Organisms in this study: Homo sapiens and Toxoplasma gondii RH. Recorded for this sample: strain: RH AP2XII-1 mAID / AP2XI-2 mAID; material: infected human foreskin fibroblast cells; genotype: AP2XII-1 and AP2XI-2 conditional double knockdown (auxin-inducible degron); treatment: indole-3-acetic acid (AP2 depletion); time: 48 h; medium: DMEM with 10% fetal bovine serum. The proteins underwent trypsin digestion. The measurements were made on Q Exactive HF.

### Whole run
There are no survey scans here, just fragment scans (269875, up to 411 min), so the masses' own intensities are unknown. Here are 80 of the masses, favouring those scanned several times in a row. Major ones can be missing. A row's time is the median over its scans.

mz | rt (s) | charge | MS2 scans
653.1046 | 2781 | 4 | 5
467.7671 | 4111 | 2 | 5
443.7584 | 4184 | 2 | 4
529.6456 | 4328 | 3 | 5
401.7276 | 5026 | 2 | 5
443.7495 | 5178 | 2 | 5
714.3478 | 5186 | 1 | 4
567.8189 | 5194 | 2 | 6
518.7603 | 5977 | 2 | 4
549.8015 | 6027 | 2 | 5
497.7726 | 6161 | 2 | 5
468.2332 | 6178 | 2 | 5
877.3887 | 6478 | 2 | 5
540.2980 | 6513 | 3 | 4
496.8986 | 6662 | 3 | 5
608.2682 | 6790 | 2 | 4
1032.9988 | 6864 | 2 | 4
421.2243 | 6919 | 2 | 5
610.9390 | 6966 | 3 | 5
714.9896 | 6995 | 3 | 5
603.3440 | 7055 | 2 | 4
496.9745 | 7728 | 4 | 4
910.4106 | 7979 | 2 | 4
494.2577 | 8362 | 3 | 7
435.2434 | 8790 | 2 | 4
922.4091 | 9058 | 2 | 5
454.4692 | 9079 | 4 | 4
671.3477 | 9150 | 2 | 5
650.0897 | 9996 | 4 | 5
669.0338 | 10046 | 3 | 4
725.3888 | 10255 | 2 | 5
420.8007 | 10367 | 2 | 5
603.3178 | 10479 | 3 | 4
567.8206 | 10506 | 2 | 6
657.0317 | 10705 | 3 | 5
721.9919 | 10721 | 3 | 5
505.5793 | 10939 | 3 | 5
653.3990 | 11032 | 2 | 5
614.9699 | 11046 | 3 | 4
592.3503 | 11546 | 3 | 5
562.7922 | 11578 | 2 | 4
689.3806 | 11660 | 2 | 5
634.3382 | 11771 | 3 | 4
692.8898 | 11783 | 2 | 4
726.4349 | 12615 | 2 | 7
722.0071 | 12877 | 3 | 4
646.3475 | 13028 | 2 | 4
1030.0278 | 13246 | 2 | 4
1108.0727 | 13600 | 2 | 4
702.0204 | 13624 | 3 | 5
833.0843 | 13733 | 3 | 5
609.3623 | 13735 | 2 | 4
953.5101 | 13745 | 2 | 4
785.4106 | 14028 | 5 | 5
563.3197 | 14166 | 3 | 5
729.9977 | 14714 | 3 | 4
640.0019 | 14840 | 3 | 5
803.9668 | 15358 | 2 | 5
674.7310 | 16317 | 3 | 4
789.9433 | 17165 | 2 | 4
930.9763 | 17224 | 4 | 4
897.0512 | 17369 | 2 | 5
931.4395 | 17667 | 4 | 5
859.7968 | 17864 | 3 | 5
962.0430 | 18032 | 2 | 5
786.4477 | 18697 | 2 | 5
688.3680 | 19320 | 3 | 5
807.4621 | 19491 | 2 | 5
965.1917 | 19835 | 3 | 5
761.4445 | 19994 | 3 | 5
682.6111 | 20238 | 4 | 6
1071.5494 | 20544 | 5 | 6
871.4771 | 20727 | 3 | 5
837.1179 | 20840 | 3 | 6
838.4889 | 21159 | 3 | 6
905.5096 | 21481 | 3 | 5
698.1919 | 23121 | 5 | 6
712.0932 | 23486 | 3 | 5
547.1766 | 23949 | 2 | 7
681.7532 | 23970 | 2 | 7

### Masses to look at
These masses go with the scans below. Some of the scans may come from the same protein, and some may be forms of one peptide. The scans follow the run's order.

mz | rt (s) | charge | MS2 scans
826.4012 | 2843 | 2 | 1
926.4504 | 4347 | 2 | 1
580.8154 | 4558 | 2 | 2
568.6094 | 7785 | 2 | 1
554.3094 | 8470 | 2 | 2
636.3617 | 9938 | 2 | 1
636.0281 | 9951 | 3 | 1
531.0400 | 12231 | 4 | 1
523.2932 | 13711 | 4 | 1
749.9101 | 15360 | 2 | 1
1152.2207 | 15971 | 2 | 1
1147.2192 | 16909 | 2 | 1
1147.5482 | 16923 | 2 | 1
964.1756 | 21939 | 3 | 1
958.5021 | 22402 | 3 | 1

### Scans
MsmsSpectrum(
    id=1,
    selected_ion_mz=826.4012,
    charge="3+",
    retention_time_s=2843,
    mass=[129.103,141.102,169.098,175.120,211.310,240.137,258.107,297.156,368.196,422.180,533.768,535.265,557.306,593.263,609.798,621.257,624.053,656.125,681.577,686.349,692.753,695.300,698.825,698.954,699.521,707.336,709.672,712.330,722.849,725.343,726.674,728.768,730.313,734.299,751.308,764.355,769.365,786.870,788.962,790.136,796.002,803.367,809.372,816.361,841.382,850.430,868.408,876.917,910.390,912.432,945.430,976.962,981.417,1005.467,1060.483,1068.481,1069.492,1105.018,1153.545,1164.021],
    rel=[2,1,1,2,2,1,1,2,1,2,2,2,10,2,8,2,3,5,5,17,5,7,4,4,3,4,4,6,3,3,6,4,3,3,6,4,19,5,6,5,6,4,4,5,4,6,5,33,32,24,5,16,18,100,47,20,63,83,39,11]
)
Putative IDs:
1. AVPAQGEAPRPQSQNGSDEPGVER isolated at M+1 (prob. 0.90)
Explained peaks:
* 175.12 = y1
* 557.31 = y5
* 686.35 = y6
* 945.43 = y9
* 876.92 = y16^2+
* 912.43 = y17^2+
* 976.96 = y18^2+
* 1005.47 = y19^2+
* 1069.49 = y20^2+
* 1105.02 = y21^2+
* 1153.55 = y22^2+
* 769.37 = y22^3+
* 868.41 = y16-NH3^2+
* 707.34 = b8-NH3
* 141.10 = internal PA-CO
* 169.10 = internal PA
* 258.11 = internal GEA
* 297.16 = internal PAQ

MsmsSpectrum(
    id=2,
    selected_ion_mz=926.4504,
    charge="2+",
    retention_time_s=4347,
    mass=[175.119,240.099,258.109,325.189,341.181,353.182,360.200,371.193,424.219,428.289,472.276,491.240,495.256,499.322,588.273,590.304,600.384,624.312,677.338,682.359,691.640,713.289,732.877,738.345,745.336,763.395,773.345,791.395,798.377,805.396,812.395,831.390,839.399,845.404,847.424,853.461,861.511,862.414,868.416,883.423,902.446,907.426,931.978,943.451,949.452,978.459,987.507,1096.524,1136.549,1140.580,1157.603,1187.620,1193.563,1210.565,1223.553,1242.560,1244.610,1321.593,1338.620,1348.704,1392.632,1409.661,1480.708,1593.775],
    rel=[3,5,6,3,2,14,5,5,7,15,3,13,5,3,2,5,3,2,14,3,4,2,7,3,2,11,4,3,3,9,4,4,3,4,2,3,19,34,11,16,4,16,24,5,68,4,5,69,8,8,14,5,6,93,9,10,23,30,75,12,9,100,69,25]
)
Putative IDs:
1. EQLAAQNFSGQSVMGQR isolated at M+1 (prob. 0.99)
Explained peaks:
* 175.12 = y1
* 360.20 = y3
* 491.24 = y4
* 590.30 = y5
* 677.34 = y6
* 805.40 = y7
* 862.41 = y8
* 949.45 = y9
* 1096.52 = y10
* 1210.57 = y11
* 1338.62 = y12
* 1409.66 = y13
* 1480.71 = y14
* 1593.78 = y15
* 258.11 = b2
* 371.19 = b3
* 902.45 = b8
* 845.40 = y8-NH3
* 1321.59 = y12-NH3
* 1392.63 = y13-NH3
* 240.10 = b2-H2O
* 353.18 = b3-H2O
* 424.22 = b4-H2O
* 495.26 = b5-H2O
* 738.35 = b7-NH3

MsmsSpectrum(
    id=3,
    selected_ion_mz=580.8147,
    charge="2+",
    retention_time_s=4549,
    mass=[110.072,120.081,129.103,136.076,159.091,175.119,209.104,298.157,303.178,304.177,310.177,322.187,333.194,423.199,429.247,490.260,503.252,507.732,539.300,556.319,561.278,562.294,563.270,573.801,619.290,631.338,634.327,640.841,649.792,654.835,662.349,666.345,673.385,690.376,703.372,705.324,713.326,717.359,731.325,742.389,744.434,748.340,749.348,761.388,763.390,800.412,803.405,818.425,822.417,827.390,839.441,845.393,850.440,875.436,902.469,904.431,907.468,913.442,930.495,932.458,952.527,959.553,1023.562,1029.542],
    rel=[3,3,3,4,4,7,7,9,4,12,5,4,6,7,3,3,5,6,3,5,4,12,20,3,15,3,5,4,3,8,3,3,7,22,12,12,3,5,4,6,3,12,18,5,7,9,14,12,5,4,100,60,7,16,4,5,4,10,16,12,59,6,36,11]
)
Putative IDs:
1. HALPFYASVR (prob. 0.99)
Explained peaks:
* 175.12 = y1
* 742.39 = y6
* 839.44 = y7
* 952.53 = y8
* 1023.56 = y9
* 209.10 = b2
* 322.19 = b3
* 800.41 = b7
* 822.42 = y7-NH3
* 304.18 = b3-H2O
* 429.25 = internal ALPF
* 110.07 = H immonium
* 120.08 = F immonium
* 136.08 = Y immonium

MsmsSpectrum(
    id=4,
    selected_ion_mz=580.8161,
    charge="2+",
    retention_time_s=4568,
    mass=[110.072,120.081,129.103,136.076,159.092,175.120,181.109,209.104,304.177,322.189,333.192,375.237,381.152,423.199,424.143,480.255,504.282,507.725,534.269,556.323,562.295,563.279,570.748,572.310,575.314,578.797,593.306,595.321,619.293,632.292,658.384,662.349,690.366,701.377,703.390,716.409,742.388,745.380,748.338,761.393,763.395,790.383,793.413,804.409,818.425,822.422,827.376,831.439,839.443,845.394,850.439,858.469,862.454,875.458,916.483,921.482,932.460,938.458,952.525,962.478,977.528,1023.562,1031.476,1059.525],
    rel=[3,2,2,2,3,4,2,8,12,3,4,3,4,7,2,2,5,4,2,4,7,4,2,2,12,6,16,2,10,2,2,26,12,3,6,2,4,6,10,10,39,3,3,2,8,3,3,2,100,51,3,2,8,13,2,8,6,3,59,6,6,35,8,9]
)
Same precursor as scan 3 and at about the same time. The peaks in common include that scan's b2, b3, y1, y6, y7, y8 and y9.
Putative IDs:
1. HALPFYASVR (prob. 0.99)
Explained peaks:
* 175.12 = y1
* 595.32 = y5
* 742.39 = y6
* 839.44 = y7
* 952.53 = y8
* 1023.56 = y9
* 209.10 = b2
* 322.19 = b3
* 822.42 = y7-NH3
* 304.18 = b3-H2O
* 181.11 = a2
* 110.07 = H immonium
* 120.08 = F immonium
* 136.08 = Y immonium

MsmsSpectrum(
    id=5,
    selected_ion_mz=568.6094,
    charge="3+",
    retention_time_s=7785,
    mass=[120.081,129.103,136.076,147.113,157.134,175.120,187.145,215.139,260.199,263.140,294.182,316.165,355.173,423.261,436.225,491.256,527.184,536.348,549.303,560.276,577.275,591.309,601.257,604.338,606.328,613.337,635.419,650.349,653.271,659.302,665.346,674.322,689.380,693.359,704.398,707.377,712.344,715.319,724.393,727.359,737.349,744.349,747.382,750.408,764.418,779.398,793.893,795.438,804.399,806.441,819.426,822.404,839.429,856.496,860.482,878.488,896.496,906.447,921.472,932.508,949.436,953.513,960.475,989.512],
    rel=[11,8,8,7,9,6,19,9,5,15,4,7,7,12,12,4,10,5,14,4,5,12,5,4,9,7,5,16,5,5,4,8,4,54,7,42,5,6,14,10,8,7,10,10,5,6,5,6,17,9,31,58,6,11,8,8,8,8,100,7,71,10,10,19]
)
Putative IDs: unidentified

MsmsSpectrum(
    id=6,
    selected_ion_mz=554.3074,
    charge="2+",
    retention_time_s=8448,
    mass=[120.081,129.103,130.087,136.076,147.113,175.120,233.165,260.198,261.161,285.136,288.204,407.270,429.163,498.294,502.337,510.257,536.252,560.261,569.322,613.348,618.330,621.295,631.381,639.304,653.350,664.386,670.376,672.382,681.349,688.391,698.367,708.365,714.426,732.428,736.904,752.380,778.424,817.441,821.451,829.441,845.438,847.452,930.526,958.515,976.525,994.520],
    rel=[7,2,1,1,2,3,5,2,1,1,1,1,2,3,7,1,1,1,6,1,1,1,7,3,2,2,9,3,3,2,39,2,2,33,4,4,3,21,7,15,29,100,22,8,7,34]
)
Putative IDs:
1. LFDTETLLR (prob. 0.99)
Explained peaks:
* 175.12 = y1
* 288.20 = y2
* 502.34 = y4
* 631.38 = y5
* 732.43 = y6
* 847.45 = y7
* 994.52 = y8
* 261.16 = b2
* 829.44 = y7-H2O
* 233.17 = a2
* 120.08 = F immonium
Probably co-isolated: RMPLAEFLK (2+), giving y1 147.11, y2 260.20, y3 407.27, b5 569.32, b6 698.37, b7 845.44, b8 958.52

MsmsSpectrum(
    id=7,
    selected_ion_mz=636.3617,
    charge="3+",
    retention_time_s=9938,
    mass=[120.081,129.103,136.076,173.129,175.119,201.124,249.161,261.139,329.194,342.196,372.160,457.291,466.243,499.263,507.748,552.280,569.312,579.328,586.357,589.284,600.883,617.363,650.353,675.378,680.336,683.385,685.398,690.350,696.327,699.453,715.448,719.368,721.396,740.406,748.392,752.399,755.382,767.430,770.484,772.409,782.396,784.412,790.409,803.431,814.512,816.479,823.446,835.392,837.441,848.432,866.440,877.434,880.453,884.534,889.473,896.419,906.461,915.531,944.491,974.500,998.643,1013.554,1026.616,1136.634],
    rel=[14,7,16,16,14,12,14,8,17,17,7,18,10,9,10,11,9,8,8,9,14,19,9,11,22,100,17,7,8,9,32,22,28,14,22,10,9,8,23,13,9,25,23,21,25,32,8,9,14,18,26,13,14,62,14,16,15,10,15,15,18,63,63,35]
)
Putative IDs:
1. SLAETHLQPLTVEVAGLK isolated at M+1 (prob. 0.70)
Explained peaks:
* 715.45 = y7
* 816.48 = y8
* 1026.62 = y10
* 201.12 = b2
* 752.40 = b7
* 880.45 = b8
* 129.10 = y1-H2O
* 173.13 = a2

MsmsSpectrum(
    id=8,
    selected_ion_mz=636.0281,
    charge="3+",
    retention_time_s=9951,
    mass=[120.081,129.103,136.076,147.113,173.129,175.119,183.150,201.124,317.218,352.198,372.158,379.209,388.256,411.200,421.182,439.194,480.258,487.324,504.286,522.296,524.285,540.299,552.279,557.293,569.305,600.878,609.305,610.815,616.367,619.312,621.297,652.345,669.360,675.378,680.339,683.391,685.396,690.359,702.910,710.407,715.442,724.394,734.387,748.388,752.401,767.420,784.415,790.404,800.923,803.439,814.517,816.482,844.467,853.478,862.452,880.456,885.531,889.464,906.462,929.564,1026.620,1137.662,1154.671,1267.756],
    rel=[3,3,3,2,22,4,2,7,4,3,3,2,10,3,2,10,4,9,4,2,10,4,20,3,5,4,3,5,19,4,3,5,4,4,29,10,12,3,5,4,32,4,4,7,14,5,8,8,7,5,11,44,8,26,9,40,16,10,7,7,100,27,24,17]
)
Putative IDs:
1. SLAETHLQPLTVEVAGLK (prob. 0.99)
Explained peaks:
* 147.11 = y1
* 317.22 = y3
* 388.26 = y4
* 487.32 = y5
* 616.37 = y6
* 715.44 = y7
* 816.48 = y8
* 929.56 = y9
* 1026.62 = y10
* 1154.67 = y11
* 1267.76 = y12
* 702.91 = y13^2+
* 853.48 = y16^2+
* 201.12 = b2
* 752.40 = b7
* 880.46 = b8
* 129.10 = y1-H2O
* 1137.66 = y11-NH3
* 844.47 = y16-H2O^2+
* 621.30 = b6-H2O
* 734.39 = b7-H2O
* 862.45 = b8-H2O
* 480.26 = b9-H2O^2+
* 173.13 = a2
* 352.20 = internal THL
* 379.21 = internal HLQ
* 439.19 = internal AETH
* 540.30 = internal PLTVE

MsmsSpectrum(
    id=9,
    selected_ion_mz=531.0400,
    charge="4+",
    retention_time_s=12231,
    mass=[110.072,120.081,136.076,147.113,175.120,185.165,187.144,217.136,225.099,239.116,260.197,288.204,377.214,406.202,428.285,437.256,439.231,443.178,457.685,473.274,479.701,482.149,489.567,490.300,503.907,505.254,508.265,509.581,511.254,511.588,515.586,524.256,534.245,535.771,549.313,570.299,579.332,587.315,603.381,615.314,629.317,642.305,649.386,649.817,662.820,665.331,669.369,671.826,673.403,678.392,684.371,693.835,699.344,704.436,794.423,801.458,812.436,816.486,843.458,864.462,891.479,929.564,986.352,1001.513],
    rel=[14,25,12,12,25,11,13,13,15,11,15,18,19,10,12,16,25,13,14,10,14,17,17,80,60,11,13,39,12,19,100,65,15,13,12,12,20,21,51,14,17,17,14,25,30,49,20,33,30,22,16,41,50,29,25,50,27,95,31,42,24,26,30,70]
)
Putative IDs:
1. VISHPAGPFTIHFW(+31.99)APALK (prob. 0.40)
Explained peaks:
* 147.11 = y1
* 260.20 = y2
* 428.29 = y4
* 864.46 = y7
* 1001.51 = y8
* 794.42 = y14^2+
* 437.26 = b4
* 185.17 = a2
* 110.07 = H immonium
* 120.08 = F immonium

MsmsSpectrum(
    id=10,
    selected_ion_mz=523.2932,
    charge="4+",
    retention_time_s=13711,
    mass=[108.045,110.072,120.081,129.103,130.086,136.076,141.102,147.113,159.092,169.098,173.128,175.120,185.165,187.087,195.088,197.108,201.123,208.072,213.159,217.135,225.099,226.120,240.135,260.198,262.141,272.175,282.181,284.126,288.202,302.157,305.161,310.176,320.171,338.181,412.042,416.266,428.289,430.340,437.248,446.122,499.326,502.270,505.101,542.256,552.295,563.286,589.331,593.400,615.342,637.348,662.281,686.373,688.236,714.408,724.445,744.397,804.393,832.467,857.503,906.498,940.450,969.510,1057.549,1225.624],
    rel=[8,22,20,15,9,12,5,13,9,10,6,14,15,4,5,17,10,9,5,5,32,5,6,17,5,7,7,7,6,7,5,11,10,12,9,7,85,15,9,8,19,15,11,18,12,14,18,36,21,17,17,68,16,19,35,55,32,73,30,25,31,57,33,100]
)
Putative IDs:
1. VISHPAGPFTIHFWAPALK isolated at M+1 (prob. 0.99)
Explained peaks:
* 147.11 = y1
* 260.20 = y2
* 428.29 = y4
* 499.33 = y5
* 832.47 = y7
* 714.41 = y12^2+
* 213.16 = b2
* 437.25 = b4
* 906.50 = b9
* 129.10 = y1-H2O
* 130.09 = y1-NH3
* 282.18 = b3-H2O
* 185.17 = a2
* 226.12 = internal PAG
* 240.14 = internal APA
* 320.17 = internal ISH-H2O
* 338.18 = internal ISH
* 542.26 = internal HFWA
* 110.07 = H immonium
* 120.08 = F immonium
* 159.09 = W immonium

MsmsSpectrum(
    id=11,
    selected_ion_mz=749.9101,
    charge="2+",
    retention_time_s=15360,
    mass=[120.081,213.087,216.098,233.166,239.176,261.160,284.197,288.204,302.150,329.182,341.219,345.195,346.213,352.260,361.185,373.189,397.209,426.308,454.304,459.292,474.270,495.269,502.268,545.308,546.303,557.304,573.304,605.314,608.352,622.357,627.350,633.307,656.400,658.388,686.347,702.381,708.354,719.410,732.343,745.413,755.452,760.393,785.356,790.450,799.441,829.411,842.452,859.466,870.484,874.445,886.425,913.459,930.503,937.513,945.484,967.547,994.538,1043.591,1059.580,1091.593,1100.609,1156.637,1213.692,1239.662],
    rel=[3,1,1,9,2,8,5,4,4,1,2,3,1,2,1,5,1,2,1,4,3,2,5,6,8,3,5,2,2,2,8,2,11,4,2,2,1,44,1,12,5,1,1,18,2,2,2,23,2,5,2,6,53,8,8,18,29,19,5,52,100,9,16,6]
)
Putative IDs:
1. IFFPGFAPYLQAK (prob. 0.99)
Explained peaks:
* 346.21 = y3
* 459.29 = y4
* 622.36 = y5
* 719.41 = y6
* 790.45 = y7
* 937.51 = y8
* 994.54 = y9
* 1091.59 = y10
* 546.30 = y10^2+
* 261.16 = b2
* 329.18 = y3-NH3
* 702.38 = y6-NH3
* 233.17 = a2
* 302.15 = internal FPG
* 373.19 = internal PGFA
* 502.27 = internal PYLQ
* 573.30 = internal PYLQA
* 633.31 = internal PGFAPY
* 120.08 = F immonium
Probably co-isolated: LGLLGLANSLAIEGR (2+), giving b3 284.20, y3 361.19, b5 454.30, y4 474.27, y5 545.31, y6 658.39, y8 859.47, y9 930.50, y10 1043.59, y11 1100.61, y12 1213.69

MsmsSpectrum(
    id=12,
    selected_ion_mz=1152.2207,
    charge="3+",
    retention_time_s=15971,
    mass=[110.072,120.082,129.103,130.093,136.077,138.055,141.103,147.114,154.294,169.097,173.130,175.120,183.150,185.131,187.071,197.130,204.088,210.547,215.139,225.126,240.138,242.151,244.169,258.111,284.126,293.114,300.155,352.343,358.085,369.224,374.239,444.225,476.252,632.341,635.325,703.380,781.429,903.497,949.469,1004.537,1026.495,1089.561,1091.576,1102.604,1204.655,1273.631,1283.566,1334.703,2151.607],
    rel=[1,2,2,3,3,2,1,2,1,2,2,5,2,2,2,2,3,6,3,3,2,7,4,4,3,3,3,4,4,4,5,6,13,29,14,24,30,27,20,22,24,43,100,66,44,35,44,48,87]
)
Putative IDs:
1. ELNSDMDRDNETM(+15.99)ALQLQELSTTVAGVTAER isolated at M+1 (prob. 0.45)
2. ELNSDM(+15.99)DRDNETMALQLQELSTTVAGVTAER isolated at M+1 (prob. 0.40)
The peaks do not settle the modification site.
Explained peaks (best match):
* 175.12 = y1
* 476.25 = y4
* 632.34 = y6
* 703.38 = y7
* 903.50 = y9
* 1004.54 = y10
* 1091.58 = y11
* 1204.66 = y12
* 225.13 = b2-H2O
* 215.14 = a2

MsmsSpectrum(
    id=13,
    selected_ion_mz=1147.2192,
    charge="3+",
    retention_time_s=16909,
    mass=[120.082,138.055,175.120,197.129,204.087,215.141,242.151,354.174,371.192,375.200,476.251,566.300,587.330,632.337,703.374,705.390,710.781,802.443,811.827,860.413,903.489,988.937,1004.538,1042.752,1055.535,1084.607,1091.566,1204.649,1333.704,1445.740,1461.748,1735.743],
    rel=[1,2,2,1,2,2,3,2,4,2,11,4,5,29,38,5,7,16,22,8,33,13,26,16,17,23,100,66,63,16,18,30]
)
Putative IDs:
1. ELNSDMDRDNETMALQLQELSTTVAGVTAER isolated at M+2 (prob. 0.99)
Explained peaks:
* 175.12 = y1
* 375.20 = y3
* 476.25 = y4
* 632.34 = y6
* 703.37 = y7
* 802.44 = y8
* 903.49 = y9
* 1004.54 = y10
* 1091.57 = y11
* 1204.65 = y12
* 1333.70 = y13
* 1461.75 = y14
* 710.78 = b12^2+
* 811.83 = b14^2+
* 1735.74 = b15
* 988.94 = b17^2+
* 215.14 = a2
* 242.15 = internal LQ
* 371.19 = internal LQE

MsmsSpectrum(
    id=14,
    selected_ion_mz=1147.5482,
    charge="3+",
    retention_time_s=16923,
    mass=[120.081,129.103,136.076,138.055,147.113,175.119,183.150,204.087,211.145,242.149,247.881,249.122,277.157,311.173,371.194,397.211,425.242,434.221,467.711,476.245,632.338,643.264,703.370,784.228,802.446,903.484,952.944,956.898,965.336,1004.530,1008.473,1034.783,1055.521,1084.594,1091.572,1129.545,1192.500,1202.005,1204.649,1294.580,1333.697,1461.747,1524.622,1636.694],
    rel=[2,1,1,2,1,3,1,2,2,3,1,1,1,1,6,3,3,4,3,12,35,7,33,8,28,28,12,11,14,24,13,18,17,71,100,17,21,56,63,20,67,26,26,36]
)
Putative IDs:
1. ELNSDMDRDNETMALQLQELSTTVAGVTAER isolated at M+3 (prob. 0.70)
2. ELNSDMDRDN(+0.98)ETMALQLQELSTTVAGVTAER isolated at M+2 (prob. 0.10)
3. ELN(+0.98)SDMDRDNETMALQLQELSTTVAGVTAER isolated at M+2 (prob. 0.10)
A deamidated peptide is hard to tell from a heavier isotope of the unmodified one.
Explained peaks (best match):
* 175.12 = y1
* 476.25 = y4
* 632.34 = y6
* 703.37 = y7
* 802.45 = y8
* 903.48 = y9
* 1004.53 = y10
* 1091.57 = y11
* 1204.65 = y12
* 1333.70 = y13
* 1461.75 = y14
* 242.15 = internal LQ
* 371.19 = internal LQE

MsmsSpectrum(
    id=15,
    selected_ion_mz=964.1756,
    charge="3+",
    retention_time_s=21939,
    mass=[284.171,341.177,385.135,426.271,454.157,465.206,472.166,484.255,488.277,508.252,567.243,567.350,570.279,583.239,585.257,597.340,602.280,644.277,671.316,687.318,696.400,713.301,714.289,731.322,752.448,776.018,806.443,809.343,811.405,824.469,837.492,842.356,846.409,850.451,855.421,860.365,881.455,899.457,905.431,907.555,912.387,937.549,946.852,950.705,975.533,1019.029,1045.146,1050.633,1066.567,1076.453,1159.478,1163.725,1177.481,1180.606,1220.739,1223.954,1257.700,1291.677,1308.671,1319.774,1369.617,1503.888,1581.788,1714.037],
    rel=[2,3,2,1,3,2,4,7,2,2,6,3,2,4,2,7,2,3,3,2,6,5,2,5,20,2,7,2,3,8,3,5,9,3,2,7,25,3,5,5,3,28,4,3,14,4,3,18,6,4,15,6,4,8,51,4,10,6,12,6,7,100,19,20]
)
Putative IDs:
1. QSADSLEESETPLPSVGLLLQVIAEHK (prob. 0.99)
Explained peaks:
* 284.17 = y2
* 484.26 = y4
* 597.34 = y5
* 696.40 = y6
* 824.47 = y7
* 937.55 = y8
* 1050.63 = y9
* 1163.73 = y10
* 1220.74 = y11
* 1503.89 = y14
* 752.45 = y14^2+
* 1714.04 = y16
* 602.28 = b6
* 731.32 = b7
* 860.37 = b8
* 1076.45 = b10
* 1177.48 = b11
* 806.44 = y7-H2O
* 385.14 = b4-NH3
* 472.17 = b5-NH3
* 585.26 = b6-NH3
* 713.30 = b7-H2O
* 714.29 = b7-NH3
* 842.36 = b8-H2O
* 1159.48 = b11-H2O
* 1369.62 = b13-H2O
* 567.35 = internal PSVGLL

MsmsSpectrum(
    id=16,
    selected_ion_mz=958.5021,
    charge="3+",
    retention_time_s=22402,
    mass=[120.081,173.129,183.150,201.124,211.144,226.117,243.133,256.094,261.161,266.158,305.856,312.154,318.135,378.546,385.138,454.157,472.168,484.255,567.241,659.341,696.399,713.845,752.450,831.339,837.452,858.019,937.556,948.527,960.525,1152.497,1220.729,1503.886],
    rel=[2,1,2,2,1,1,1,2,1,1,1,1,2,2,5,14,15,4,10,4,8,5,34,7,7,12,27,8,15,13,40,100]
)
Relative to scan 15, the neutral mass is about 17.02 Da lighter. Recurring here: scan 15's y4, y6, y8, y11, y14 and y14^2+.
Putative IDs:
1. (-17.03)-QSADSLEESETPLPSVGLLLQVIAEHK (prob. 0.90)
Explained peaks:
* 484.26 = y4
* 696.40 = y6
* 937.56 = y8
* 1220.73 = y11
* 1503.89 = y14
* 752.45 = y14^2+
* 385.14 = b4
* 472.17 = b5
* 454.16 = b5-H2O
* 567.24 = b6-H2O
* 173.13 = internal SL-CO
* 183.15 = internal PL-CO
* 201.12 = internal SL
* 211.14 = internal PL
* 243.13 = internal LE

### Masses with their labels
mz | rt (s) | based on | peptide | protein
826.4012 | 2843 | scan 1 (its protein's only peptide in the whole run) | AVPAQGEAPRPQSQNGSDEPGVER isolated at M+1 | hydroxymethylbilane synthase (V5BMA0) (rests on one peptide)
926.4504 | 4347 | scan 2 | EQLAAQNFSGQSVMGQR isolated at M+1 | Pre-mRNA-splicing regulator WTAP (V4YR36)
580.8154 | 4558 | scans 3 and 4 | HALPFYASVR | Pre-mRNA-splicing regulator WTAP (V4YR36)
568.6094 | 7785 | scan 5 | no label | -
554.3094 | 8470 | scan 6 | LFDTETLLR | Pre-mRNA-splicing regulator WTAP (V4YR36)
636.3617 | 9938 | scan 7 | SLAETHLQPLTVEVAGLK isolated at M+1 (uncertain) | Pre-mRNA-splicing regulator WTAP (V4YR36), if the peptide is right
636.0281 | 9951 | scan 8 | SLAETHLQPLTVEVAGLK | Pre-mRNA-splicing regulator WTAP (V4YR36)
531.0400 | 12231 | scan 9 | VISHPAGPFTIHFW(+31.99)APALK (only a guess) | Mitochondrial pyruvate carrier (B9PU32), if the peptide is right
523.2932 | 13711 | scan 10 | VISHPAGPFTIHFWAPALK isolated at M+1 | Mitochondrial pyruvate carrier (B9PU32)
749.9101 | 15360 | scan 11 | IFFPGFAPYLQAK | Mitochondrial pyruvate carrier (B9PU32)
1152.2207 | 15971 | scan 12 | ELNSDMDRDNETM(+15.99)ALQLQELSTTVAGVTAER isolated at M+1 (site uncertain) | Pre-mRNA-splicing regulator WTAP (V4YR36)
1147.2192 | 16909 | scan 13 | ELNSDMDRDNETMALQLQELSTTVAGVTAER isolated at M+2 | Pre-mRNA-splicing regulator WTAP (V4YR36)
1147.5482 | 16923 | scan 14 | ELNSDMDRDNETMALQLQELSTTVAGVTAER isolated at M+3 (uncertain) | Pre-mRNA-splicing regulator WTAP (V4YR36)
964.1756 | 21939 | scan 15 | QSADSLEESETPLPSVGLLLQVIAEHK | Pre-mRNA-splicing regulator WTAP (V4YR36)
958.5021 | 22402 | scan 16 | (-17.03)-QSADSLEESETPLPSVGLLLQVIAEHK | Pre-mRNA-splicing regulator WTAP (V4YR36)

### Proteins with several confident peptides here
- Scans 2, 3, 4, 6, 8, 12, 13, 14, 15 and 16: 6 peptides of Pre-mRNA-splicing regulator WTAP (TGVEG_212955, V4YR36, Toxoplasma gondii). These scans cover residues 166-192, 250-258, 262-278, 296-313, 328-358 and 478-487 of its 562 residues. Scan 7 may belong here too.
- Scans 10 and 11: 2 peptides of Mitochondrial pyruvate carrier (BN1205_044870, B9PU32, Toxoplasma gondii). These scans cover residues 8-20 and 33-51 of its 135 residues. Scan 9 may belong here too.